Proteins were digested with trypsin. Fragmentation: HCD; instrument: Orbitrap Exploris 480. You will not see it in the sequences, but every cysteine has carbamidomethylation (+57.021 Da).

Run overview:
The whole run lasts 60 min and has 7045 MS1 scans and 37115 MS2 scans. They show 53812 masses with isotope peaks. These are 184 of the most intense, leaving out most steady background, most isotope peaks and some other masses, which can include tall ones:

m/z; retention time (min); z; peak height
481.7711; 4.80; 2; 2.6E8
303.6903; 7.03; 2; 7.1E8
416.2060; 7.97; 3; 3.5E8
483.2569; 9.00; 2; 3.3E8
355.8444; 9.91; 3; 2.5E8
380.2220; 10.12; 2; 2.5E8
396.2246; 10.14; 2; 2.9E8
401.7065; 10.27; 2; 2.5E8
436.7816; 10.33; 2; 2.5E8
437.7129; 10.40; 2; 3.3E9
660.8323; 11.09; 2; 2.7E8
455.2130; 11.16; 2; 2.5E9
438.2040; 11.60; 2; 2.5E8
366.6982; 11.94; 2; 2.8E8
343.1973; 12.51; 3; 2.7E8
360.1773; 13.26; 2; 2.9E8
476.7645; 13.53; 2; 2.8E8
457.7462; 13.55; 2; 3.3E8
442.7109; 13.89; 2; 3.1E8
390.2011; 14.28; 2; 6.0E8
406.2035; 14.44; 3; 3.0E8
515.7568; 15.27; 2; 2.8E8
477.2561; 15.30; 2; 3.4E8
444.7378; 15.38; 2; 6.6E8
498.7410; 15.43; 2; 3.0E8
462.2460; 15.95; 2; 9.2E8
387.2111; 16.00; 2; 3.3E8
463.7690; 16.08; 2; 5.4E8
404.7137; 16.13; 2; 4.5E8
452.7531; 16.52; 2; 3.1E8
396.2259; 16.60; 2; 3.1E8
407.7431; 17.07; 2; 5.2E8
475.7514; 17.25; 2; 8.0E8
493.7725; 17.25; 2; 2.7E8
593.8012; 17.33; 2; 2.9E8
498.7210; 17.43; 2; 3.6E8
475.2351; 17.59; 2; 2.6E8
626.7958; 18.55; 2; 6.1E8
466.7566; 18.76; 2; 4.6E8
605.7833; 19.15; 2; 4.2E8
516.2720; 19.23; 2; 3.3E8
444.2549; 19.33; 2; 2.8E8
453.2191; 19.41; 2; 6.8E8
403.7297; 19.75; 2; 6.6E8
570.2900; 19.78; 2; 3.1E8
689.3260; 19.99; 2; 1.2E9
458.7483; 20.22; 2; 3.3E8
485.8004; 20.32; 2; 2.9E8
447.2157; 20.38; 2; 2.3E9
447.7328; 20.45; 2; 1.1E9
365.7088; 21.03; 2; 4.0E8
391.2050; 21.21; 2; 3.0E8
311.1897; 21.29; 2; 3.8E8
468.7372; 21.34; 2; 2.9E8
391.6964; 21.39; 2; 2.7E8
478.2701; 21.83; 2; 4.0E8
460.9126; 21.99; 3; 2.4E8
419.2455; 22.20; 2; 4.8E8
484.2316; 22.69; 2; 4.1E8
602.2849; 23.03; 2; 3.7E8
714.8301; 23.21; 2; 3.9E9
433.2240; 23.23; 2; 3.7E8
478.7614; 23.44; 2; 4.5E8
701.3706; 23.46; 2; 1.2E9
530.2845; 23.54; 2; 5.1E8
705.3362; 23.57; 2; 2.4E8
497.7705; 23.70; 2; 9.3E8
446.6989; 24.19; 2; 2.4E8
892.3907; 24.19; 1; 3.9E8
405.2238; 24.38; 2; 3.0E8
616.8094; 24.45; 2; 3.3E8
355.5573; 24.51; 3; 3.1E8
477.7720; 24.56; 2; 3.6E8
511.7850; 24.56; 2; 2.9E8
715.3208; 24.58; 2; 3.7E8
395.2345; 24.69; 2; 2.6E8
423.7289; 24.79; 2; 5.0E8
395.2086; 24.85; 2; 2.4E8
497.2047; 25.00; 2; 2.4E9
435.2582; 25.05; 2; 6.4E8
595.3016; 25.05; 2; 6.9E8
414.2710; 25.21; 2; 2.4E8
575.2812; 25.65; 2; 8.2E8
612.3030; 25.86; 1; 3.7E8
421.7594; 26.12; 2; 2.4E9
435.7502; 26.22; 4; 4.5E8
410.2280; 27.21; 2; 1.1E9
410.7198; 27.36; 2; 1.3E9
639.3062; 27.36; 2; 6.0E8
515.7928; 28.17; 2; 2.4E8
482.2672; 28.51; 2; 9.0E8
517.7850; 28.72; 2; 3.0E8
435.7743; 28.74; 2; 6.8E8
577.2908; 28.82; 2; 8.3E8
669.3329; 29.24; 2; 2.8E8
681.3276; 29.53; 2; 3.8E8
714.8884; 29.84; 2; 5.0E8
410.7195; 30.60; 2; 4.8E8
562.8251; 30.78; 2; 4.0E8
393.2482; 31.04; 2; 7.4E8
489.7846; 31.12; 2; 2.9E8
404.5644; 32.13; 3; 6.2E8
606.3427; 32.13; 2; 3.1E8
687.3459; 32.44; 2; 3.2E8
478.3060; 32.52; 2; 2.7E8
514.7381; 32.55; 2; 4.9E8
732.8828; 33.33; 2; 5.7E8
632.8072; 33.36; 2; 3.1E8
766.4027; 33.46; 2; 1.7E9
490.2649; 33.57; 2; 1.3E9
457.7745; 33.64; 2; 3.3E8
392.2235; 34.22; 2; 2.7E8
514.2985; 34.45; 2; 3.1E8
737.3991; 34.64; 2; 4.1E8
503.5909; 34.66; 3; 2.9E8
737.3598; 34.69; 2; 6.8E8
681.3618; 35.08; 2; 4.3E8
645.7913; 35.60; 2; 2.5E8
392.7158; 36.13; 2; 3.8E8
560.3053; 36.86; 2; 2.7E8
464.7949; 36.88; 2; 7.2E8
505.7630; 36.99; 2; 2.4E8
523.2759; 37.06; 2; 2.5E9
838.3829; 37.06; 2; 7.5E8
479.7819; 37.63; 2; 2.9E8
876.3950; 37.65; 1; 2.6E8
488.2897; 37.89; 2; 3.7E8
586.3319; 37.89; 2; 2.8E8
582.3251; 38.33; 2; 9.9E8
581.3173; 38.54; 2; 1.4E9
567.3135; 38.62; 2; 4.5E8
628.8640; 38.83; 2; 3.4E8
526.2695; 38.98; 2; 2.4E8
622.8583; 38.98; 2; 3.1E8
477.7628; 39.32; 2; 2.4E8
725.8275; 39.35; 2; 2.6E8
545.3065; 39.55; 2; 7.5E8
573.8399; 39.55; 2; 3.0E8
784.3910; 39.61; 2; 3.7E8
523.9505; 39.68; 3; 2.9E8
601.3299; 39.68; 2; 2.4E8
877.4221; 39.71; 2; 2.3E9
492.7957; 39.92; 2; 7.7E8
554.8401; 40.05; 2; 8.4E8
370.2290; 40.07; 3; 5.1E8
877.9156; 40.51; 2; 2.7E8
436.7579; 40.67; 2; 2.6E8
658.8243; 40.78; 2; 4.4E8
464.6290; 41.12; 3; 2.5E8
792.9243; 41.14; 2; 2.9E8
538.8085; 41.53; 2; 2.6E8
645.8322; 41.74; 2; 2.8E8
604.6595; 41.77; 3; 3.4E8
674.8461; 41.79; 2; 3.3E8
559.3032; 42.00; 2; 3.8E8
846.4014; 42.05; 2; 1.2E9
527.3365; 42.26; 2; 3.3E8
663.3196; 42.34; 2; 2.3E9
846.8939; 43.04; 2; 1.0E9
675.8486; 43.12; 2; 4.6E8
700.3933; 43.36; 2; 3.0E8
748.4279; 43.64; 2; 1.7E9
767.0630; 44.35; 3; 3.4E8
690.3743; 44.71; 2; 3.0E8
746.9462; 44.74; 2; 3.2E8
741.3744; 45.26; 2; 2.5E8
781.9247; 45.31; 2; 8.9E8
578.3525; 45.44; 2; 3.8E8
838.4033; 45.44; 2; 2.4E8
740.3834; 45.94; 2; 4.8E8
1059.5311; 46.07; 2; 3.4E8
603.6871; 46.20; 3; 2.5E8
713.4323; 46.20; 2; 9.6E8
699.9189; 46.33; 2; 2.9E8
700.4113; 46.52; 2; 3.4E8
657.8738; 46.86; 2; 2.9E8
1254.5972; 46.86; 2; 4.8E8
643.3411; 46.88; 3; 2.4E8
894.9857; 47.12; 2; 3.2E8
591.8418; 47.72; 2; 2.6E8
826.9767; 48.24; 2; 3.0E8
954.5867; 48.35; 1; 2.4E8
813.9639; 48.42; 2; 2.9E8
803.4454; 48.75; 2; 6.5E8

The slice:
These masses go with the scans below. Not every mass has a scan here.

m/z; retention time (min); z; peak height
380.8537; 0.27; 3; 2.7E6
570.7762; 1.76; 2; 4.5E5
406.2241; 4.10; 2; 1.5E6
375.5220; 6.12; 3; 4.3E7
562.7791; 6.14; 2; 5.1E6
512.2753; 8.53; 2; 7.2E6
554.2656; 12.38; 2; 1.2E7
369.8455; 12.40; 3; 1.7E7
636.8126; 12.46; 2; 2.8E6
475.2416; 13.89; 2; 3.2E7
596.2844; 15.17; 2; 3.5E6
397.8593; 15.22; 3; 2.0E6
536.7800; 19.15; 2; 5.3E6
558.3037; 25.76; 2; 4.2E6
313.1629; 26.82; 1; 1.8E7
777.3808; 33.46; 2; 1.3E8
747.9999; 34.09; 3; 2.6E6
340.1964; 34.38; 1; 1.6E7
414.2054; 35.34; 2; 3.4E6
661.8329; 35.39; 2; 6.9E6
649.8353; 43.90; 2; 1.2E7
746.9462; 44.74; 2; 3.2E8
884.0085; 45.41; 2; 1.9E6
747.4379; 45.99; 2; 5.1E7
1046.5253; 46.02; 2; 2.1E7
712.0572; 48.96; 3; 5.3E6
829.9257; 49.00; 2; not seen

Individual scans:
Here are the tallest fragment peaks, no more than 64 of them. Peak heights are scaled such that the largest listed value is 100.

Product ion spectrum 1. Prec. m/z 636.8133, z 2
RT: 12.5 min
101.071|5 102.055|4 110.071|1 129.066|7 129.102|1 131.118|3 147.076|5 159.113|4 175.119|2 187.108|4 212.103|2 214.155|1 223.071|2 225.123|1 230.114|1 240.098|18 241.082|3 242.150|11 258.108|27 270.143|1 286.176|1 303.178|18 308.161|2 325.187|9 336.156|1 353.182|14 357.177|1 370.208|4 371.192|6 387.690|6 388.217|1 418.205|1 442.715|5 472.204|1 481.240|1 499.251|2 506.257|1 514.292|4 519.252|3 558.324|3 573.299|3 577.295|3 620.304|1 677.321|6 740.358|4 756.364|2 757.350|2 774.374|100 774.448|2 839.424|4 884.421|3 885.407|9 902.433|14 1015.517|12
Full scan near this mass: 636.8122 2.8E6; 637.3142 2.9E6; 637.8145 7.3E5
Plausible peptides:
- EQIQPGTTDQR [secure]
Peak identities: Imm-Q at 101.071, a1 at 102.055, y1 at 175.119, internal-QI-CO at 214.155, a2 at 230.114, b2-H2O at 240.098, b2-NH3 at 241.082, internal-QI at 242.150, b2 at 258.108, y2 at 303.178, b3-H2O at 353.182, internal-PGTT at 357.177, internal-QIQ at 370.208, b3 at 371.192, y7^2 at 387.690, y3 at 418.205, y8-H2O^2 at 442.715, internal-PGTTD at 472.204, b4-H2O at 481.240, b4 at 499.251, y4 at 519.252, y5 at 620.304, y6 at 677.321, y7-H2O at 756.364, y7-NH3 at 757.350, y7 at 774.374, y8-H2O at 884.421, y8-NH3 at 885.407, y8 at 902.433, y9 at 1015.517

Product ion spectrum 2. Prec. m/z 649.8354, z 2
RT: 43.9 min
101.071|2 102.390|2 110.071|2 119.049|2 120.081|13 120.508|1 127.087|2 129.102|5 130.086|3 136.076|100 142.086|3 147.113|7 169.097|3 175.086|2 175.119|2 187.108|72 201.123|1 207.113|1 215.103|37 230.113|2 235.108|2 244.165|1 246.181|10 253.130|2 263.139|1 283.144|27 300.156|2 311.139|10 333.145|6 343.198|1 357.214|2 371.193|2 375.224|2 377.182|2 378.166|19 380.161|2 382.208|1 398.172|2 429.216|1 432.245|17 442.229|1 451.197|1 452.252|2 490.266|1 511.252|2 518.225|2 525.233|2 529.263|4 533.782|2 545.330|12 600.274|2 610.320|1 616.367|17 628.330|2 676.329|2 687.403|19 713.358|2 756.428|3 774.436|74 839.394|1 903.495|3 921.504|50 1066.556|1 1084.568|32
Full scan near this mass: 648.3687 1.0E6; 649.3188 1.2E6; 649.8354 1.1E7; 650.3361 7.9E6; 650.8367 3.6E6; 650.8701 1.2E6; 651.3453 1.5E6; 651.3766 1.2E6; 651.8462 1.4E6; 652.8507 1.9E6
Plausible peptides:
- DVYFSAALGEVK [secure]
Peak identities: Imm-F at 120.081, y1-H2O at 129.102, y1-NH3 at 130.086, Imm-Y at 136.076, y1 at 147.113, a2 at 187.108, internal-FS-CO at 207.113, b2 at 215.103, internal-SAA at 230.113, internal-FS at 235.108, y2 at 246.181, internal-VY at 263.139, internal-YF-CO at 283.144, internal-LGE at 300.156, internal-YF at 311.139, internal-SAAL at 343.198, y3-H2O at 357.214, internal-ALGE at 371.193, y3 at 375.224, internal-FSAA at 377.182, b3 at 378.166, internal-YFS-H2O at 380.161, internal-YFS at 398.172, y4 at 432.245, y9-H2O^2 at 452.252, b4 at 525.233, y10-H2O^2 at 533.782, y5 at 545.330, y6 at 616.367, y7 at 687.403, y8-H2O at 756.428, y8 at 774.436, y9-H2O at 903.495, y9 at 921.504, y10-H2O at 1066.556, y10 at 1084.568

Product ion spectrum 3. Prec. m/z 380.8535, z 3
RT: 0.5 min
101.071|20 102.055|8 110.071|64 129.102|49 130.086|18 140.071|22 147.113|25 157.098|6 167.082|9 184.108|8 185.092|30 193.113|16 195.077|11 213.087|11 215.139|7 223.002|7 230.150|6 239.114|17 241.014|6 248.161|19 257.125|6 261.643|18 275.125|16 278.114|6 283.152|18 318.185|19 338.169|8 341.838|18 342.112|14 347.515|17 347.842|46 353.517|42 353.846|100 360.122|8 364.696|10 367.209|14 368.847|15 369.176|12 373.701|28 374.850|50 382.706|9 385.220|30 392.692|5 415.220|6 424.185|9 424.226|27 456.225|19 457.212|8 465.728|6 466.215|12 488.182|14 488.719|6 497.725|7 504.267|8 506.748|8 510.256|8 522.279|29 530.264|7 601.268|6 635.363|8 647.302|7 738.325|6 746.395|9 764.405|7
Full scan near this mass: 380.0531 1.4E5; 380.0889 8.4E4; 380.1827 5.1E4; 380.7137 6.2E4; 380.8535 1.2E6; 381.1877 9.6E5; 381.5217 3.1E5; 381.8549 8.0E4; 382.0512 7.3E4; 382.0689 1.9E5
Plausible peptides:
- QTM(+15.99)EIHHTK [secure]
Peak identities: a1 at 101.071, Imm-E at 102.055, Imm-H at 110.071, y1-H2O at 129.102, y1-NH3 at 130.086, y1 at 147.113, y3-H2O^2 at 184.108, y3^2 at 193.113, b2-NH3 at 213.087, y2-H2O at 230.150, internal-HT at 239.114, y2 at 248.161, y4^2 at 261.643, internal-HH at 275.125, y5^2 at 318.185, y8^3 at 338.169, b3-NH3 at 360.122, y3-H2O at 367.209, y6-H2O^2 at 373.701, precursor-H2O^3 at 374.850, y6^2 at 382.706, y3 at 385.220, y7-CH4SO^2 at 424.226, y7^2 at 456.225, b4-H2O at 488.182, b8-H2O^2 at 488.719, b8^2 at 497.725, y4-H2O at 504.267, y8^2 at 506.748, y4 at 522.279, b5-H2O at 601.268, y5 at 635.363, b6-H2O at 738.325, y6-H2O at 746.395, y6 at 764.405

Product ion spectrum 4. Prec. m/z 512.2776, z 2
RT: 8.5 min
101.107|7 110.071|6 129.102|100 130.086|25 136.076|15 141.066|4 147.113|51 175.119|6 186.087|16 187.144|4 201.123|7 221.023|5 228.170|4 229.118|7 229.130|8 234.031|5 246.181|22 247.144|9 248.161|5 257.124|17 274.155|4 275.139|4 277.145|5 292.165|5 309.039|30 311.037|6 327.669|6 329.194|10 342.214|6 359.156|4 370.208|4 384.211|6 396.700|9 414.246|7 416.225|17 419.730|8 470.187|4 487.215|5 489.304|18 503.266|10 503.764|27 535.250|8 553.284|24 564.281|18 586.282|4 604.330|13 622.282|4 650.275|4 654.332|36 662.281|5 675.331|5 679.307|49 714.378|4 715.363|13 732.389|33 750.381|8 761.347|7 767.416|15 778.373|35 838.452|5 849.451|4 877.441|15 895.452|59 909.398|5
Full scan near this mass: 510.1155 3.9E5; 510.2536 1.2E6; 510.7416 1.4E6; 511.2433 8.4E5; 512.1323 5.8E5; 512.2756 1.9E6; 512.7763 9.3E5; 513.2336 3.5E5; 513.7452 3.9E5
Plausible peptides:
- KYQDSGVVK [secure]
Peak identities: a1 at 101.107, y1-H2O at 129.102, y1-NH3 at 130.086, Imm-Y at 136.076, y1 at 147.113, y2-H2O at 228.170, y2 at 246.181, b2-H2O at 274.155, b2-NH3 at 275.139, b2 at 292.165, internal-DSGV at 359.156, y5 at 489.304, precursor-NH3^2 at 503.764, b4 at 535.250, y6 at 604.330, b5 at 622.282, b6-NH3 at 662.281, b6 at 679.307, y7-H2O at 714.378, y7-NH3 at 715.363, y7 at 732.389, a7 at 750.381, b7-NH3 at 761.347, b7 at 778.373, a8 at 849.451, b8 at 877.441, y8 at 895.452
Looks chimeric with: GGAALTHSPGR [z=2] - y1 at 175.119, b3 at 186.087, b4 at 257.124, y3 at 329.194, b5 at 370.208, y4 at 416.225, y5 at 553.284, y6 at 654.332, y7 at 767.416, y8 at 838.452

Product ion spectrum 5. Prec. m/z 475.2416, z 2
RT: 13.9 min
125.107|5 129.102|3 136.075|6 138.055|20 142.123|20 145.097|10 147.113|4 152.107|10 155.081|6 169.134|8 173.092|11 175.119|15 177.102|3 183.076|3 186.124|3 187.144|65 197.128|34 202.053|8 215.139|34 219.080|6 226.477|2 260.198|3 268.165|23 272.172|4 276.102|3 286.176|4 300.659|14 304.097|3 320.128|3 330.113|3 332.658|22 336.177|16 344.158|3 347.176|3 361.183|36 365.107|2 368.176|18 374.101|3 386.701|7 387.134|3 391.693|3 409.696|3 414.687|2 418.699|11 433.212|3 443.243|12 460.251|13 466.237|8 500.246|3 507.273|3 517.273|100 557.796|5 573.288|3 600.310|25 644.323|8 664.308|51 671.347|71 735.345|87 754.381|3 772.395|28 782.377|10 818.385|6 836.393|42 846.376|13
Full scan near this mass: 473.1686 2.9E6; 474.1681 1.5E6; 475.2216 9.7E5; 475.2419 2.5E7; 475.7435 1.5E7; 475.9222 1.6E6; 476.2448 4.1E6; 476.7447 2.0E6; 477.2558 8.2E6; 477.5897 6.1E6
Plausible peptides:
- LTAM(+15.99)GVGER [secure]
Peak identities: internal-TA-CO at 145.097, internal-TA-H2O at 155.081, internal-TA at 173.092, y1 at 175.119, a2 at 187.144, b2-H2O at 197.128, b2 at 215.139, internal-AM(+15.99) at 219.080, b3-H2O at 268.165, internal-AM(+15.99)G at 276.102, b3 at 286.176, y6-CH4SO^2 at 300.659, internal-TAM(+15.99) at 320.128, y6^2 at 332.658, y7-CH4SO^2 at 336.177, y3-NH3 at 344.158, y3 at 361.183, y7^2 at 368.176, y8-CH4SO^2 at 386.701, y8-H2O^2 at 409.696, y8^2 at 418.699, b4 at 433.212, precursor-CH4SO^2 at 443.243, y4 at 460.251, precursor-H2O^2 at 466.237, y5-NH3 at 500.246, y5 at 517.273, y6-CH4SO at 600.310, y6 at 664.308, y7-CH4SO at 671.347, y7 at 735.345, y8-CH4SO at 772.395, y8-H2O at 818.385, y8 at 836.393

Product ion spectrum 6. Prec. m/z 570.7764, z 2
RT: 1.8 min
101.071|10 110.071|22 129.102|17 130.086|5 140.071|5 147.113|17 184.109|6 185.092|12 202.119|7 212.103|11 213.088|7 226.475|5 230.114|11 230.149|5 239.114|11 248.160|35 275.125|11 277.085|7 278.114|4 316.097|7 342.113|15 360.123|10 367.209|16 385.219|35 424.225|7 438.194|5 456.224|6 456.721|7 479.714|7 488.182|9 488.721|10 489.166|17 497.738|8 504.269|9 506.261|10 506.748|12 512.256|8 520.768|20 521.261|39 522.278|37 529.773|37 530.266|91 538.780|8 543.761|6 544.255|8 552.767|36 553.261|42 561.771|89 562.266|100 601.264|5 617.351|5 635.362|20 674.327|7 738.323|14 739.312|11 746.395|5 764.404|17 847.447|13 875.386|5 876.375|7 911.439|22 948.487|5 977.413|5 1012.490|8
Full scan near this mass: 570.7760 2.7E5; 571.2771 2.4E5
Same neutral mass as scan 3, in a different charge state. Shared peaks include scan 3's y1, y2, y3, y4, y5, y6, y7^2 and y8^2.
Plausible peptides:
- QTM(+15.99)EIHHTK [secure]
Peak identities: a1 at 101.071, Imm-H at 110.071, y1-H2O at 129.102, y1-NH3 at 130.086, y1 at 147.113, a2 at 202.119, b2-H2O at 212.103, b2-NH3 at 213.088, b2 at 230.114, y2-H2O at 230.149, internal-HT at 239.114, y2 at 248.160, internal-HH at 275.125, internal-M(+15.99)E at 277.085, b3-NH3 at 360.123, y3-H2O at 367.209, y3 at 385.219, y7-CH4SO^2 at 424.225, b7-H2O^2 at 438.194, y7^2 at 456.224, y7^2 isotope at 456.721, b4-H2O at 488.182, b8-H2O^2 at 488.721, b4-NH3 at 489.166, y8-H2O^2 at 497.738, y4-H2O at 504.269, y8^2 at 506.748, y4 at 522.278, precursor-CH4SO^2 at 538.780, precursor-H2O^2 at 561.771, precursor-NH3^2 at 562.266, b5-H2O at 601.264, y5-H2O at 617.351, y5 at 635.362, b6-H2O at 738.323, b6-NH3 at 739.312, y6-H2O at 746.395, y6 at 764.404, y7-CH4SO at 847.447, b7-H2O at 875.386, b7-NH3 at 876.375, y7 at 911.439, y8-CH4SO at 948.487, b8-NH3 at 977.413, y8 at 1012.490

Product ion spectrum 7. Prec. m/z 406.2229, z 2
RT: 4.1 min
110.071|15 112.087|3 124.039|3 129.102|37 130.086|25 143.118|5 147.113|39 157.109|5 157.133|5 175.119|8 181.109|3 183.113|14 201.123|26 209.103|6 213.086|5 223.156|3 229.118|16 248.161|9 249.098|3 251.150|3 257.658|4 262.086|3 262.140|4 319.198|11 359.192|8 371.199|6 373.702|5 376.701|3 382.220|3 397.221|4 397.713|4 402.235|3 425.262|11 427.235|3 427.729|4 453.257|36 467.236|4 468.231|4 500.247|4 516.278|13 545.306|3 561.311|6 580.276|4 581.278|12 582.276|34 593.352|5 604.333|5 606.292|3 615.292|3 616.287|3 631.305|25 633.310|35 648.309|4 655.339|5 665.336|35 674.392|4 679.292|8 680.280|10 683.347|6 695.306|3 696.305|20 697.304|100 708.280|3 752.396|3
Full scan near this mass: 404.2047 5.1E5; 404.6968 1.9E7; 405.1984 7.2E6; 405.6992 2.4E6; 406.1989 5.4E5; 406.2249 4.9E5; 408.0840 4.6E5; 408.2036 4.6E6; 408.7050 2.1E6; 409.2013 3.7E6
Plausible peptides:
- RPAGAPDK [secure]
Peak identities: Imm-R-NH3 at 112.087, y1-H2O at 129.102, y1-NH3 at 130.086, y1 at 147.113, y2 at 262.140, y3 at 359.192, b4 at 382.220, precursor-H2O^2 at 397.221, precursor-NH3^2 at 397.713, a5 at 425.262, b5 at 453.257, b7-NH3 at 648.309, y7 at 655.339, b7 at 665.336

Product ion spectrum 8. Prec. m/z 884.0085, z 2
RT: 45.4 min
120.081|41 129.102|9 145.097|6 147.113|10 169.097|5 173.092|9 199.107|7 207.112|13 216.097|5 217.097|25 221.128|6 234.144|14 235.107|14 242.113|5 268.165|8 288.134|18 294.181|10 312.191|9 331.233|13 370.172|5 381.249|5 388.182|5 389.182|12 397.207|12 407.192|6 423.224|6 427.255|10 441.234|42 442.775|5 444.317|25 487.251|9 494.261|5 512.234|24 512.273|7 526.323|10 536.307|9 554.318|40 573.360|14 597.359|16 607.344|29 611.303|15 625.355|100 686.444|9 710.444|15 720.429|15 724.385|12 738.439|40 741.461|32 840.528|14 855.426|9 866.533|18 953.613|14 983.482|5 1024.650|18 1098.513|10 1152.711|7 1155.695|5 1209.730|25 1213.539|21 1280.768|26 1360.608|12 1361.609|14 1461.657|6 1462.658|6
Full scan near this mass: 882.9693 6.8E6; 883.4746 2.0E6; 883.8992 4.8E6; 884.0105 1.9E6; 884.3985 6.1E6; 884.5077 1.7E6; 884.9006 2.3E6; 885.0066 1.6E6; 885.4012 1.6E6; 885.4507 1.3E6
Plausible peptides:
- TATNVAGQALVPVLVSAR [secure]
Peak identities: a2 at 145.097, b2 at 173.092, b4-H2O at 370.172, internal-ALVP at 381.249, b4 at 388.182, b5 at 487.251, y15-H2O^2 at 738.439, y7 at 741.461, y8 at 840.528, y9 at 953.613, y10 at 1024.650, y11 at 1152.711, y12 at 1209.730, y13 at 1280.768
Looks chimeric with: FSATFDDQMLVDYSK [z=2] - y1 at 147.113, y2 at 234.144, b2 at 235.107, y3 at 397.207, b4 at 407.192, y4 at 512.234, y5 at 611.303, y6 at 724.385, y7 at 855.426, y8 at 983.482, y9 at 1098.513, y10 at 1213.539, y11 at 1360.608, y12 at 1461.657

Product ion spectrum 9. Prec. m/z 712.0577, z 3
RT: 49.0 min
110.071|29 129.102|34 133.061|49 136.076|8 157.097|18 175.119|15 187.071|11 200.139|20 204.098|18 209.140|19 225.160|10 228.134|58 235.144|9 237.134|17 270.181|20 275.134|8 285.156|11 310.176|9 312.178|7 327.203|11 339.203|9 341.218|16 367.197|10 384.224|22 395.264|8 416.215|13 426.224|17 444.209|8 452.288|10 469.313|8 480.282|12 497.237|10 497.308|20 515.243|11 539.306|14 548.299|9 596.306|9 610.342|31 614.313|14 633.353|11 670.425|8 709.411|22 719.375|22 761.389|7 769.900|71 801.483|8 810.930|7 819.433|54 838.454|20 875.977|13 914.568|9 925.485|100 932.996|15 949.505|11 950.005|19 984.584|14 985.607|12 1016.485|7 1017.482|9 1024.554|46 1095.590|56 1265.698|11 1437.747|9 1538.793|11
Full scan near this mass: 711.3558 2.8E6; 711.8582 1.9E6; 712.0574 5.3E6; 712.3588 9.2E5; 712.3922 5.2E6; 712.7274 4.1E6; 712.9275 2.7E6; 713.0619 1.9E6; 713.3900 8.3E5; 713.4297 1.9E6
Plausible peptides:
- GVINLVTGDGLAVSEVALNHR [secure]
Peak identities: Imm-H at 110.071, a2 at 129.102, b2 at 157.097, y1 at 175.119, internal-IN-CO at 200.139, internal-IN at 228.134, b3 at 270.181, y2 at 312.178, internal-VIN at 327.203, internal-INL at 341.218, b4-NH3 at 367.197, b4 at 384.224, y3 at 426.224, a5 at 469.313, b5-NH3 at 480.282, b5 at 497.308, y4 at 539.306, y10^2 at 548.299, y5 at 610.342, y12^2 at 633.353, y6 at 709.411, y14^2 at 719.375, y15-NH3^2 at 761.389, y15^2 at 769.900, y16^2 at 819.433, y7 at 838.454, y17^2 at 875.977, y8 at 925.485, y18^2 at 932.996, y9 at 1024.554, y10 at 1095.590, y12 at 1265.698, y14 at 1437.747, y15 at 1538.793

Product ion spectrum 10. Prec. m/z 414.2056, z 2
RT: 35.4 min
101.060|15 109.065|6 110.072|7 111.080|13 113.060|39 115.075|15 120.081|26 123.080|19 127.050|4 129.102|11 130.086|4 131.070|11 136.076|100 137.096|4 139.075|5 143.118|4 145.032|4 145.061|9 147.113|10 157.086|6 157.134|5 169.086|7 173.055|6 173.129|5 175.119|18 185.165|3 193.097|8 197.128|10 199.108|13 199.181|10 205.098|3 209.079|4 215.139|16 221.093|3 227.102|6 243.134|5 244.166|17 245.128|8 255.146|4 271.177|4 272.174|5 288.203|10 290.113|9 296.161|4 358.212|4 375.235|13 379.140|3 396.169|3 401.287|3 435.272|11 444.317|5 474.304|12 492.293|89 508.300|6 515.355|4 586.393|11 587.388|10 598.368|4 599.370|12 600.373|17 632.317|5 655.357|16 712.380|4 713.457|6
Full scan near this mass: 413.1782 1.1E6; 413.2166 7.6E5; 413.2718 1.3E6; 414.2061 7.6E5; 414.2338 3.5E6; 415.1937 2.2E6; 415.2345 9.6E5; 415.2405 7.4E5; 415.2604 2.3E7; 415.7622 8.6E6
Plausible peptides:
- DGYGFLR [secure]
Peak identities: Imm-F at 120.081, Imm-Y at 136.076, a2 at 145.061, b2 at 173.055, y1 at 175.119, y2-NH3 at 271.177, y2 at 288.203, y3 at 435.272, y4 at 492.293, y5 at 655.357, y6 at 712.380

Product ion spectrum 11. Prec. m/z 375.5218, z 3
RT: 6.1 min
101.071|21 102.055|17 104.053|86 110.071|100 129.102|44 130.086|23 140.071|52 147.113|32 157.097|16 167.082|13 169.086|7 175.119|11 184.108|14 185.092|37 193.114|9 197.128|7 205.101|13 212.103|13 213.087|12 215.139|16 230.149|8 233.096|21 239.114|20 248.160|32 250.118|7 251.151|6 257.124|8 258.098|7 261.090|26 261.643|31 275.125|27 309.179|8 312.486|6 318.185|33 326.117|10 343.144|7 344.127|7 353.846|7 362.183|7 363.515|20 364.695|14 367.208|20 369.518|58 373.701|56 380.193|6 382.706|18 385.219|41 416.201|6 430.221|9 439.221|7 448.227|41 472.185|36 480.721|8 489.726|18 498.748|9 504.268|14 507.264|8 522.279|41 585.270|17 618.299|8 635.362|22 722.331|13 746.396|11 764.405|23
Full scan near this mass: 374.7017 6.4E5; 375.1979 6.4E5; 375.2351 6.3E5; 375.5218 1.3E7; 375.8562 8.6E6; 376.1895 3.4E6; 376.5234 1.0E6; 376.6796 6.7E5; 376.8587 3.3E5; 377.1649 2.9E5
Against scan 6, this peptide measures about 15.99 Da lighter. Recurring here: scan 6's y1, y2, y3, y4, y5 and y6. Moved by the same mass, divided by the ion's charge: that scan's y7^2 to 448.227, y8^2 to 498.748.
Plausible peptides:
- QTMEIHHTK [secure]
Peak identities: a1 at 101.071, Imm-E at 102.055, Imm-M at 104.053, Imm-H at 110.071, y1-H2O at 129.102, y1-NH3 at 130.086, y1 at 147.113, y3-H2O^2 at 184.108, y3^2 at 193.114, internal-TM-CO at 205.101, b2-H2O at 212.103, b2-NH3 at 213.087, y2-H2O at 230.149, internal-TM at 233.096, internal-HT at 239.114, y2 at 248.160, internal-IH at 251.151, internal-ME at 261.090, y4^2 at 261.643, internal-HH at 275.125, y5-H2O^2 at 309.179, y5^2 at 318.185, b3-H2O at 343.144, b3-NH3 at 344.127, internal-EIH-H2O at 362.183, y3-H2O at 367.208, precursor-H2O^3 at 369.518, y6-H2O^2 at 373.701, internal-EIH at 380.193, y6^2 at 382.706, y3 at 385.219, y7-H2O^2 at 439.221, y7^2 at 448.227, b4-H2O at 472.185, b8-H2O^2 at 480.721, b8^2 at 489.726, y8^2 at 498.748, y4-H2O at 504.268, y4 at 522.279, b5-H2O at 585.270, y5 at 635.362, b6-H2O at 722.331, y6-H2O at 746.396, y6 at 764.405

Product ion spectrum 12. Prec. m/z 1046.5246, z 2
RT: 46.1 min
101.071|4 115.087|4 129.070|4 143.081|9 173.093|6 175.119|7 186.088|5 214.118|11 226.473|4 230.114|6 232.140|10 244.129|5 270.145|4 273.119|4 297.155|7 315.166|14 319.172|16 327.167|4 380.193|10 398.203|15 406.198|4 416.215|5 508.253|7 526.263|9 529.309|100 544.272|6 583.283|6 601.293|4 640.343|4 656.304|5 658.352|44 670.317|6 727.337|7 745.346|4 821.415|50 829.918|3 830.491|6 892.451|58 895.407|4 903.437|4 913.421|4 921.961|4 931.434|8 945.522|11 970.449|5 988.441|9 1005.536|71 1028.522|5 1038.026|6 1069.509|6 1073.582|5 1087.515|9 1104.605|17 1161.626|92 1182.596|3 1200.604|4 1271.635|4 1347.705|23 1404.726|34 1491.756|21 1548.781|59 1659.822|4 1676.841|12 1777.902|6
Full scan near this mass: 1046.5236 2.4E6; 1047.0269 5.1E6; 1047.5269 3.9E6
Plausible peptides:
- AAATTQGSGWGVLAYEPLSGR [secure]
Peak identities: Imm-Q at 101.071, a2 at 115.087, b2 at 143.081, internal-AT at 173.093, y1 at 175.119, internal-QG at 186.088, b3 at 214.118, internal-TQ at 230.114, y2 at 232.140, internal-AAT at 244.129, internal-QGS at 273.119, b4-H2O at 297.155, b4 at 315.166, y3 at 319.172, b5-H2O at 398.203, b5 at 416.215, b6-H2O at 526.263, y5 at 529.309, b6 at 544.272, b7-H2O at 583.283, b7 at 601.293, y6-H2O at 640.343, y6 at 658.352, b8-H2O at 670.317, b9-H2O at 727.337, b9 at 745.346, y7 at 821.415, y16-H2O^2 at 829.918, y8 at 892.451, a10 at 903.437, b10-H2O at 913.421, b10 at 931.434, b11 at 988.441, y9 at 1005.536, b12-H2O at 1069.509, b12 at 1087.515, y10 at 1104.605, y11 at 1161.626, b13-H2O at 1182.596, b13 at 1200.604, b14 at 1271.635, y12 at 1347.705, y13 at 1404.726, y14 at 1491.756, y15 at 1548.781, y16-NH3 at 1659.822, y16 at 1676.841

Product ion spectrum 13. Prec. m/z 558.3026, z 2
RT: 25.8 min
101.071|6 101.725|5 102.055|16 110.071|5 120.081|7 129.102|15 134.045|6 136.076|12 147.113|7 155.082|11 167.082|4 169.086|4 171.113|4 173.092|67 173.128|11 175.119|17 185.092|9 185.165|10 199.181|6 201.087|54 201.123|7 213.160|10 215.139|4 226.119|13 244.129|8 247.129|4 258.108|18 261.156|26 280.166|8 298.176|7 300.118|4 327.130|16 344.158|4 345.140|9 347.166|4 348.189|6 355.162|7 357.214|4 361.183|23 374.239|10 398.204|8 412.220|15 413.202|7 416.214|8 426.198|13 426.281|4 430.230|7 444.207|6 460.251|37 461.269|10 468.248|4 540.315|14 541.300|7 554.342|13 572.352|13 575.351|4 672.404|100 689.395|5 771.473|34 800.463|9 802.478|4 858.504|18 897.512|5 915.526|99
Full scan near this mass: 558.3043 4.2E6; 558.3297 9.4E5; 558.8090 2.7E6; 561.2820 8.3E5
Plausible peptides:
- AEGSVIVVGER [probable]
Peak identities: Imm-E at 102.055, a2 at 173.092, y1 at 175.119, internal-VI-CO at 185.165, b2 at 201.087, internal-VI at 213.160, internal-GSV-H2O at 226.119, internal-GSV at 244.129, b3 at 258.108, y5^2 at 280.166, b4-H2O at 327.130, y3-NH3 at 344.158, b4 at 345.140, internal-GSVI at 357.214, y3 at 361.183, a5 at 416.214, b5-H2O at 426.198, b5 at 444.207, y4 at 460.251, y6 at 672.404, y7 at 771.473, y8 at 858.504, y9-H2O at 897.512, y9 at 915.526

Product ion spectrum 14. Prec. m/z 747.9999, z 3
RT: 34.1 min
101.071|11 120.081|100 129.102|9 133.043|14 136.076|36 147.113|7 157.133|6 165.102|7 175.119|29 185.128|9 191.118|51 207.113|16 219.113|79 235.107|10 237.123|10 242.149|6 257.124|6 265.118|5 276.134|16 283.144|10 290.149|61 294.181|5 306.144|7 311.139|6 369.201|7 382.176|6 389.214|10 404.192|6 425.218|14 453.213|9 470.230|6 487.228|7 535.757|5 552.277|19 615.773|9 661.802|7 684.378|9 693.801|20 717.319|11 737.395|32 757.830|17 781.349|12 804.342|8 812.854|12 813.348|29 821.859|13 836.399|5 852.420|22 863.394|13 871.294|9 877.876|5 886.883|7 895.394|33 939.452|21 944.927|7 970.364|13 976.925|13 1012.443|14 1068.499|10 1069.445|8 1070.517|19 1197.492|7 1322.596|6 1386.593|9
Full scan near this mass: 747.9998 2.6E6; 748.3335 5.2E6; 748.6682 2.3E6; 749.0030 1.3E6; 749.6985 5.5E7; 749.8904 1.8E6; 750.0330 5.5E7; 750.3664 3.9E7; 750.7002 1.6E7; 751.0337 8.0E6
Plausible peptides:
- FAAYFQQGNM(+15.99)ESN(+0.98)GKYVDR [secure]
Peak identities: Imm-Q at 101.071, Imm-F at 120.081, Imm-Y at 136.076, y1 at 175.119, a2 at 191.118, internal-AY-CO at 207.113, b2 at 219.113, internal-AY at 235.107, internal-QQ at 257.124, internal-FQ at 276.134, internal-YF-CO at 283.144, b3 at 290.149, internal-AAY at 306.144, internal-YF at 311.139, y6^2 at 369.201, internal-AYF at 382.176, y3 at 389.214, internal-FQQ at 404.192, a4 at 425.218, b4 at 453.213, y8^2 at 470.230, y4 at 552.277, y12-CH4SO^2 at 661.802, y12^2 at 693.801, y6 at 737.395, y13^2 at 757.830, y14-H2O^2 at 812.854, y14-NH3^2 at 813.348, y14^2 at 821.859, y7 at 852.420, y15-CH4SO^2 at 863.394, y15-NH3^2 at 886.883, y15^2 at 895.394, y8 at 939.452, b17^2 at 976.925, y17^2 at 1012.443, y9 at 1068.499, y12-CH4SO at 1322.596, y12 at 1386.593

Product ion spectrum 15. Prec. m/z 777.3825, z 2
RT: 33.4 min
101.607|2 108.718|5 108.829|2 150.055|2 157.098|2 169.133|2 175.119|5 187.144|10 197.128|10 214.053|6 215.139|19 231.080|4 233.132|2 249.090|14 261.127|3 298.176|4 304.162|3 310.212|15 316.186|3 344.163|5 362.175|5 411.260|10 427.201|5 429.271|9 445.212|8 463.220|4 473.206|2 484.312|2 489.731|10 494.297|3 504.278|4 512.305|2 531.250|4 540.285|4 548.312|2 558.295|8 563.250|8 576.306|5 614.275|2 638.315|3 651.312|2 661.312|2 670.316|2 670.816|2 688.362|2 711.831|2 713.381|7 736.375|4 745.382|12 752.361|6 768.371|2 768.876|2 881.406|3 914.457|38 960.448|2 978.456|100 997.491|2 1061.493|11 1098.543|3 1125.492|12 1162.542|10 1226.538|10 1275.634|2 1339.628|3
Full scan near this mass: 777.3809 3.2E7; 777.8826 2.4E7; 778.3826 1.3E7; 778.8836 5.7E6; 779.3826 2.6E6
Plausible peptides:
- LTLTM(+15.99)PETM(+15.99)SIER [secure]
Peak identities: y1 at 175.119, a2 at 187.144, b2-H2O at 197.128, b2 at 215.139, internal-TM(+15.99)-H2O at 231.080, internal-TM(+15.99) at 249.090, internal-TLT-H2O at 298.176, y2 at 304.162, b3-H2O at 310.212, internal-TLT at 316.186, internal-LTM(+15.99)-H2O at 344.163, internal-LTM(+15.99) at 362.175, b4-H2O at 411.260, b4 at 429.271, internal-TLTM(+15.99) at 463.220, y8^2 at 489.731, y4 at 504.278, b5-CH4SO at 512.305, y9-CH4SO^2 at 531.250, a5 at 548.312, b5-H2O at 558.295, y9^2 at 563.250, b5 at 576.306, y11-CH4SO^2 at 638.315, y5 at 651.312, y11-H2O^2 at 661.312, y11^2 at 670.316, y11^2 isotope at 670.816, y6-CH4SO at 688.362, y12-H2O^2 at 711.831, precursor-CH4SO^2 at 745.382, y6 at 752.361, precursor-H2O^2 at 768.371, precursor-H2O^2 isotope at 768.876, y7 at 881.406, y8-CH4SO at 914.457, y8-H2O at 960.448, y8 at 978.456, y9-CH4SO at 1061.493, y9 at 1125.492, y10-CH4SO at 1162.542, y10 at 1226.538, y11 at 1339.628

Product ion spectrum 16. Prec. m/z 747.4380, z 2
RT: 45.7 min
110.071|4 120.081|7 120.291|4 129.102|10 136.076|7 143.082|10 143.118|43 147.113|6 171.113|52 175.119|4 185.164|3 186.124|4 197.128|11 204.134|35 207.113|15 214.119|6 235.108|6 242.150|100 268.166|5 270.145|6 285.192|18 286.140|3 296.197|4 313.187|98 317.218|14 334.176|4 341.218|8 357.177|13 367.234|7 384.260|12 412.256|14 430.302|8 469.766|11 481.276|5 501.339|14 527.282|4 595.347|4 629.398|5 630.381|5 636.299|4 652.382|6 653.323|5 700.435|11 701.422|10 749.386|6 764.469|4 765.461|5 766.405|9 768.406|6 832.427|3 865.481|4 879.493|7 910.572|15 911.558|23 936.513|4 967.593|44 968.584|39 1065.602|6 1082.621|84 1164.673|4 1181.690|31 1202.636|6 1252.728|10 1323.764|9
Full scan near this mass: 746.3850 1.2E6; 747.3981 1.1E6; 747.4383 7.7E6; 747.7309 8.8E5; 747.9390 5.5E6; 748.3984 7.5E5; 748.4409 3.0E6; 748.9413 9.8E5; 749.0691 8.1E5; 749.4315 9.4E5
Plausible peptides:
- AVAAVN(+0.98)GPIAQALIGK [secure]
Peak identities: y1-H2O at 129.102, internal-AA at 143.082, a2 at 143.118, y1 at 147.113, b2 at 171.113, y2-H2O at 186.124, y2 at 204.134, b3 at 242.150, internal-GPI at 268.166, a4 at 285.192, internal-AVN(+0.98) at 286.140, b4 at 313.187, y3 at 317.218, internal-VAAV at 341.218, internal-AAVN(+0.98) at 357.177, a5 at 384.260, b5 at 412.256, y4 at 430.302, internal-PIAQA at 481.276, y5 at 501.339, b6 at 527.282, y6 at 629.398, y7 at 700.435, b10 at 865.481, y9 at 910.572, y10 at 967.593, y11-NH3 at 1065.602, y11 at 1082.621, y12 at 1181.690, y13 at 1252.728, y14 at 1323.764

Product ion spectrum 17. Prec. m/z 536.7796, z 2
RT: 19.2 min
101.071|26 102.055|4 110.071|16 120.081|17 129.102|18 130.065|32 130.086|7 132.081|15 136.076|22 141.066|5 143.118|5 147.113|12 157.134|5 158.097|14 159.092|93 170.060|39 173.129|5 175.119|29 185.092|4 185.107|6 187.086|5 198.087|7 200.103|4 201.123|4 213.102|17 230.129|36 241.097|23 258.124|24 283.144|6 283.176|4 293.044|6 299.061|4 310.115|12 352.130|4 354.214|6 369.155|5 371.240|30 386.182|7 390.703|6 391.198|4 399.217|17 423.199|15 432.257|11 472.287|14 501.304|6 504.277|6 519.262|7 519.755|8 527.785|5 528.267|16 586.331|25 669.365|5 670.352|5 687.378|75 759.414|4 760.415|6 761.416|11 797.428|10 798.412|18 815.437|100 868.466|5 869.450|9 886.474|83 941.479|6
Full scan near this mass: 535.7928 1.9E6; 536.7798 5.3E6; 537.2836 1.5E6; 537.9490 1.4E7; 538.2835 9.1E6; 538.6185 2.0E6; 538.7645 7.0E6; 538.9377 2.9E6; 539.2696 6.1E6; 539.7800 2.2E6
Plausible peptides:
- WAQTNTPVR [secure]
Peak identities: Imm-Q at 101.071, Imm-W at 159.092, y1 at 175.119, internal-AQ at 200.103, a2 at 230.129, b2 at 258.124, y3-NH3 at 354.214, b3-NH3 at 369.155, y3 at 371.240, b3 at 386.182, y7-H2O^2 at 399.217, y4 at 472.287, precursor-NH3^2 at 528.267, y5 at 586.331, y6-H2O at 669.365, y6-NH3 at 670.352, y6 at 687.378, y7-H2O at 797.428, y7-NH3 at 798.412, y7 at 815.437, y8-H2O at 868.466, y8-NH3 at 869.450, y8 at 886.474

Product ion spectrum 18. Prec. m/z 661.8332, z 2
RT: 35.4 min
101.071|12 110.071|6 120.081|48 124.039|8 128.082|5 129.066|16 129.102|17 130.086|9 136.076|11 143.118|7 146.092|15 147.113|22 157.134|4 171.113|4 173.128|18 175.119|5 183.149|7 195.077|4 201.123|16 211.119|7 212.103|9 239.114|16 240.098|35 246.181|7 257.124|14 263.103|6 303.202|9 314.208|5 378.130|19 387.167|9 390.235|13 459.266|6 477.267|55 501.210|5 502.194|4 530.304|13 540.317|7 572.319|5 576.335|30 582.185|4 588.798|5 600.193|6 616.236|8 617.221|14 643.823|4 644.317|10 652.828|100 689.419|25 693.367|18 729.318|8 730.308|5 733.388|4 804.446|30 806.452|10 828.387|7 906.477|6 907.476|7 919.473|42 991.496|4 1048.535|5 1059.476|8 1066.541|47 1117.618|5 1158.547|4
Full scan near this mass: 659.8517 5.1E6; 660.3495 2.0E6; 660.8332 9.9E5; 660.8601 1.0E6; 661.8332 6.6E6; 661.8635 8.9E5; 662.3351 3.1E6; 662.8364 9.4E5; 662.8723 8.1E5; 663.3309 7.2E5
Plausible peptides:
- QQFDDLVSSGVK [secure]
Peak identities: a1 at 101.071, Imm-F at 120.081, y1-H2O at 129.102, y1-NH3 at 130.086, y1 at 147.113, b2-H2O at 239.114, b2-NH3 at 240.098, y2 at 246.181, b2 at 257.124, internal-FD at 263.103, y3 at 303.202, internal-FDD at 378.130, b3-NH3 at 387.167, y4 at 390.235, y5 at 477.267, b4-H2O at 501.210, b4-NH3 at 502.194, y6 at 576.335, y11-H2O^2 at 588.798, b5-H2O at 616.236, b5-NH3 at 617.221, precursor-H2O^2 at 652.828, y7 at 689.419, b6-H2O at 729.318, b6-NH3 at 730.308, y8 at 804.446, b7-H2O at 828.387, y9 at 919.473, y10-H2O at 1048.535, b10-H2O at 1059.476, y10 at 1066.541, b11-H2O at 1158.547

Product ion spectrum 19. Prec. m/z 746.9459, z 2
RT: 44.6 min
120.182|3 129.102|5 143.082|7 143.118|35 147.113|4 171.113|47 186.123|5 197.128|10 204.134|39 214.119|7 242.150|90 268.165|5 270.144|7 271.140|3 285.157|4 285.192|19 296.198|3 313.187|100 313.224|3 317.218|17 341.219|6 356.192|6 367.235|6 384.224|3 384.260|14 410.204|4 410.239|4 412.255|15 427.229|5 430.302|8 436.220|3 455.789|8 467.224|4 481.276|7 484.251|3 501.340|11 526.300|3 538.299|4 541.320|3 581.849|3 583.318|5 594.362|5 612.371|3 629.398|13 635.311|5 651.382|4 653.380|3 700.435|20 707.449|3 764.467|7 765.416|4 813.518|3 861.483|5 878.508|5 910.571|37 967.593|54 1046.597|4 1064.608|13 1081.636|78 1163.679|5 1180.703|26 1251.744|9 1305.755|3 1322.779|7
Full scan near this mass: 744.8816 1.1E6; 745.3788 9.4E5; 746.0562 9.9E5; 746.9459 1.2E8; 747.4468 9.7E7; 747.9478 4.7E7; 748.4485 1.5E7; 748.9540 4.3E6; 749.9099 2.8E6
Plausible peptides:
- AVAAVNGPIAQALIGK [uncertain]
- AVAAVNGPIAQAILGK [uncertain]
Mass alone cannot separate the I and L versions.
Peak identities (first sequence): y1-H2O at 129.102, internal-AA at 143.082, a2 at 143.118, y1 at 147.113, b2 at 171.113, y2-H2O at 186.123, y2 at 204.134, internal-VN at 214.119, b3 at 242.150, internal-GPI at 268.165, internal-VNG at 271.140, internal-AVN at 285.157, a4 at 285.192, b4 at 313.187, y3 at 317.218, internal-VAAV at 341.219, internal-AAVN at 356.192, internal-IAQA at 384.224, a5 at 384.260, internal-PIAQ at 410.239, b5 at 412.255, y4 at 430.302, y9^2 at 455.789, internal-PIAQA at 481.276, y5 at 501.340, b6 at 526.300, y11^2 at 541.320, b7 at 583.318, internal-PIAQAL at 594.362, y6-NH3 at 612.371, y6 at 629.398, y14-NH3^2 at 653.380, y7 at 700.435, y8 at 813.518, y9 at 910.571, y10 at 967.593, y11-NH3 at 1064.608, y11 at 1081.636, y12-NH3 at 1163.679, y12 at 1180.703, y13 at 1251.744, y14-NH3 at 1305.755, y14 at 1322.779

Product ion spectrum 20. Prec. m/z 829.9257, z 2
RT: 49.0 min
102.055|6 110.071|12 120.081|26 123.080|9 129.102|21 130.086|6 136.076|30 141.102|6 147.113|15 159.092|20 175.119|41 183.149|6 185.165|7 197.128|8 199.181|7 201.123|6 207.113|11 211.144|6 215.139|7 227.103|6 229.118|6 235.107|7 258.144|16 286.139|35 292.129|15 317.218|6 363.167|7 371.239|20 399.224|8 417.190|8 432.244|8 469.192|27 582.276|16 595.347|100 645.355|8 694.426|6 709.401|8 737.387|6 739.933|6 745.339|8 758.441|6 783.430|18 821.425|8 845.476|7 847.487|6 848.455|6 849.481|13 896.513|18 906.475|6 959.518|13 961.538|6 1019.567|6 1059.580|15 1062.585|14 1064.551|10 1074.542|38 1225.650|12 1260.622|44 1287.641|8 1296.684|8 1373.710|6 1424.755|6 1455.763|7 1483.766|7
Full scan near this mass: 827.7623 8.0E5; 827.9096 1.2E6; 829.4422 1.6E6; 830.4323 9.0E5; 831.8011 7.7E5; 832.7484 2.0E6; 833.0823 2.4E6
Plausible peptides:
- AYGAAYTLQEMLTVK [secure]
Peak identities: Imm-E at 102.055, y1-H2O at 129.102, y1-NH3 at 130.086, Imm-Y at 136.076, y1 at 147.113, a2 at 207.113, b2 at 235.107, b3 at 292.129, b4 at 363.167, y7 at 848.455, y8 at 961.538, y9 at 1062.585, y10 at 1225.650, y11 at 1296.684, y13 at 1424.755

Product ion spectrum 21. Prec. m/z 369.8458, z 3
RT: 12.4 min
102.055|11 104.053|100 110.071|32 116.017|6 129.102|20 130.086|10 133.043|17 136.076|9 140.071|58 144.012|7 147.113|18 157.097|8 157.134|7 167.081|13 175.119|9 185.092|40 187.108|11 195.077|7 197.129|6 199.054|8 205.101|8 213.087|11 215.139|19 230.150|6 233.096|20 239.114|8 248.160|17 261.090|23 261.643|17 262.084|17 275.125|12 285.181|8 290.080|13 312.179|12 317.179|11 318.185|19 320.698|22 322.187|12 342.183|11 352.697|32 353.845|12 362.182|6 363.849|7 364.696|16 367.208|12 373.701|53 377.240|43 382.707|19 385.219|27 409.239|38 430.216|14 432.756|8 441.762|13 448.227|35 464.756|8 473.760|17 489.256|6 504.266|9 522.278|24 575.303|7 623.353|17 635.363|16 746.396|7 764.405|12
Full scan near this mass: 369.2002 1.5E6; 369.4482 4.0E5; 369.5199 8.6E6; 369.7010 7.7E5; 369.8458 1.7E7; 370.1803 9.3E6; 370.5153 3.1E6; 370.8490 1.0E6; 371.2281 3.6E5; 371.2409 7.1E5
Relative to scan 11, the neutral mass is about 17.03 Da lighter. The peaks in common include that scan's y3, y4, y4^2, y5, y5^2, y6, y6^2 and y7^2.
Plausible peptides:
- (-17.03)-QTMEIHHTK [secure]
Peak identities: Imm-E at 102.055, Imm-M at 104.053, Imm-H at 110.071, y1-H2O at 129.102, y1-NH3 at 130.086, y1 at 147.113, a2 at 185.092, b2-H2O at 195.077, internal-TM-CO at 205.101, b2 at 213.087, y2-H2O at 230.150, internal-TM at 233.096, internal-HT at 239.114, y2 at 248.160, internal-ME at 261.090, y4^2 at 261.643, internal-HH at 275.125, y5^2 at 318.185, y3-H2O at 367.208, y6-H2O^2 at 373.701, y6^2 at 382.707, y3 at 385.219, y7^2 at 448.227, internal-IHHT at 489.256, y4-H2O at 504.266, y4 at 522.278, y5 at 635.363, y6-H2O at 746.396, y6 at 764.405

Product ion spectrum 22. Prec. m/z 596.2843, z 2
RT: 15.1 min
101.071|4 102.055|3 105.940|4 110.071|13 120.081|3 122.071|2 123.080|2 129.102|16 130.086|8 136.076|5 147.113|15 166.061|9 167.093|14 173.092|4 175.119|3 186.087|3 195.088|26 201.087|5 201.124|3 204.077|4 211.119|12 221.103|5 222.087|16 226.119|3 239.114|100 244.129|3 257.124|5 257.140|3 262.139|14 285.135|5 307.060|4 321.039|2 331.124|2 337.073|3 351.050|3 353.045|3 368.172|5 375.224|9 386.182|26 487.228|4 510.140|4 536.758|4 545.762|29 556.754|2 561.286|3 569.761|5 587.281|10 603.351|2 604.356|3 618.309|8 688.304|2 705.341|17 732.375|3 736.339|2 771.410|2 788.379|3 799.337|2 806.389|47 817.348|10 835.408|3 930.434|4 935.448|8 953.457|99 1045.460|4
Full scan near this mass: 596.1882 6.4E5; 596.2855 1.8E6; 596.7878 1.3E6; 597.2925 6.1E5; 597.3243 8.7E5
Plausible peptides:
- THFTSGGELDK [secure]
Peak identities: Imm-E at 102.055, Imm-H at 110.071, Imm-F at 120.081, y1-H2O at 129.102, y1-NH3 at 130.086, y1 at 147.113, a2 at 211.119, b2-H2O at 221.103, b2 at 239.114, y2-H2O at 244.129, internal-HF-CO at 257.140, y2 at 262.139, internal-HF at 285.135, internal-SGGE at 331.124, b3-H2O at 368.172, y3 at 375.224, b3 at 386.182, b4 at 487.228, y10-H2O^2 at 536.758, y10^2 at 545.762, y5 at 561.286, precursor-H2O^2 at 587.281, y6 at 618.309, b7 at 688.304, y7 at 705.341, y8-H2O at 788.379, b8-H2O at 799.337, y8 at 806.389, b8 at 817.348, b9 at 930.434, y9-H2O at 935.448, y9 at 953.457, b10 at 1045.460

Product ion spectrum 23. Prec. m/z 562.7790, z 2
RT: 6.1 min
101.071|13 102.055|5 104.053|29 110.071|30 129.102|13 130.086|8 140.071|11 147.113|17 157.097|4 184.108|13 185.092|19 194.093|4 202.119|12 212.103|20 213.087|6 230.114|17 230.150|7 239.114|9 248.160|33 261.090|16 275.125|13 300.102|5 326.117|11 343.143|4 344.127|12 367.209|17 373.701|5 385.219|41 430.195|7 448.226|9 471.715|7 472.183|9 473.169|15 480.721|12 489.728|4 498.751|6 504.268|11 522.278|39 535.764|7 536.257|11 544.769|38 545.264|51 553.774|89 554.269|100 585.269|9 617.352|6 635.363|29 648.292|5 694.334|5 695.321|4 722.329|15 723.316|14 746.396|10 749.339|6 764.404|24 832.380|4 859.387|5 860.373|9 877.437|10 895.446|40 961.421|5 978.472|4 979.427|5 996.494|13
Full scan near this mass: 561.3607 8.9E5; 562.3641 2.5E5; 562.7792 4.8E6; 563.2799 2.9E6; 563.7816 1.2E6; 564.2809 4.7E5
Same neutral mass as scan 11, at another charge and at about the same time. Recurring here: scan 11's y1, y2, y3, y4, y5, y6, y7^2 and y8^2.
Plausible peptides:
- QTMEIHHTK [secure]
Peak identities: a1 at 101.071, Imm-E at 102.055, Imm-M at 104.053, Imm-H at 110.071, y1-H2O at 129.102, y1-NH3 at 130.086, y1 at 147.113, a2 at 202.119, b2-H2O at 212.103, b2-NH3 at 213.087, b2 at 230.114, y2-H2O at 230.150, internal-HT at 239.114, y2 at 248.160, internal-ME at 261.090, internal-HH at 275.125, b3-H2O at 343.143, b3-NH3 at 344.127, y3-H2O at 367.209, y6-H2O^2 at 373.701, y3 at 385.219, b7-H2O^2 at 430.195, y7^2 at 448.226, b4-H2O at 472.183, b4-NH3 at 473.169, b8-H2O^2 at 480.721, b8^2 at 489.728, y8^2 at 498.751, y4-H2O at 504.268, y4 at 522.278, precursor-H2O^2 at 553.774, precursor-NH3^2 at 554.269, b5-H2O at 585.269, y5-H2O at 617.352, y5 at 635.363, b6-H2O at 722.329, b6-NH3 at 723.316, y6-H2O at 746.396, y6 at 764.404, b7-H2O at 859.387, b7-NH3 at 860.373, y7-H2O at 877.437, y7 at 895.446, b8-NH3 at 961.421, y8 at 996.494

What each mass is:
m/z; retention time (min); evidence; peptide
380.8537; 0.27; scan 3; QTM(+15.99)EIHHTK
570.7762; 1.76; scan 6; QTM(+15.99)EIHHTK
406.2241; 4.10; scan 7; RPAGAPDK
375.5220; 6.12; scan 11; QTMEIHHTK
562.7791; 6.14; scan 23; QTMEIHHTK
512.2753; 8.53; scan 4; KYQDSGVVK
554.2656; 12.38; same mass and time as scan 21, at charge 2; (-17.03)-QTMEIHHTK
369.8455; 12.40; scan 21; (-17.03)-QTMEIHHTK
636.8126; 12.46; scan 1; EQIQPGTTDQR
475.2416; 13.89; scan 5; LTAM(+15.99)GVGER
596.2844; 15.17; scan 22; THFTSGGELDK
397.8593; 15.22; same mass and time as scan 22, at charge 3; THFTSGGELDK
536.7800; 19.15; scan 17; WAQTNTPVR
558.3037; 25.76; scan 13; AEGSVIVVGER
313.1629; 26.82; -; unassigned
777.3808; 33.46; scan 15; LTLTM(+15.99)PETM(+15.99)SIER
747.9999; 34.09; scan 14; FAAYFQQGNM(+15.99)ESN(+0.98)GKYVDR
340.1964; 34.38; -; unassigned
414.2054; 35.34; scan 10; DGYGFLR
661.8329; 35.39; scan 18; QQFDDLVSSGVK
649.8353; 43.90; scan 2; DVYFSAALGEVK
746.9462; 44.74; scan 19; AVAAVNGPIAQALIGK (I or L uncertain)
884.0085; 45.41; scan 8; TATNVAGQALVPVLVSAR
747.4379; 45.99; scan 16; AVAAVN(+0.98)GPIAQALIGK
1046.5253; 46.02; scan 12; AAATTQGSGWGVLAYEPLSGR
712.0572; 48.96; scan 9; GVINLVTGDGLAVSEVALNHR
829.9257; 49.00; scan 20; AYGAAYTLQEMLTVK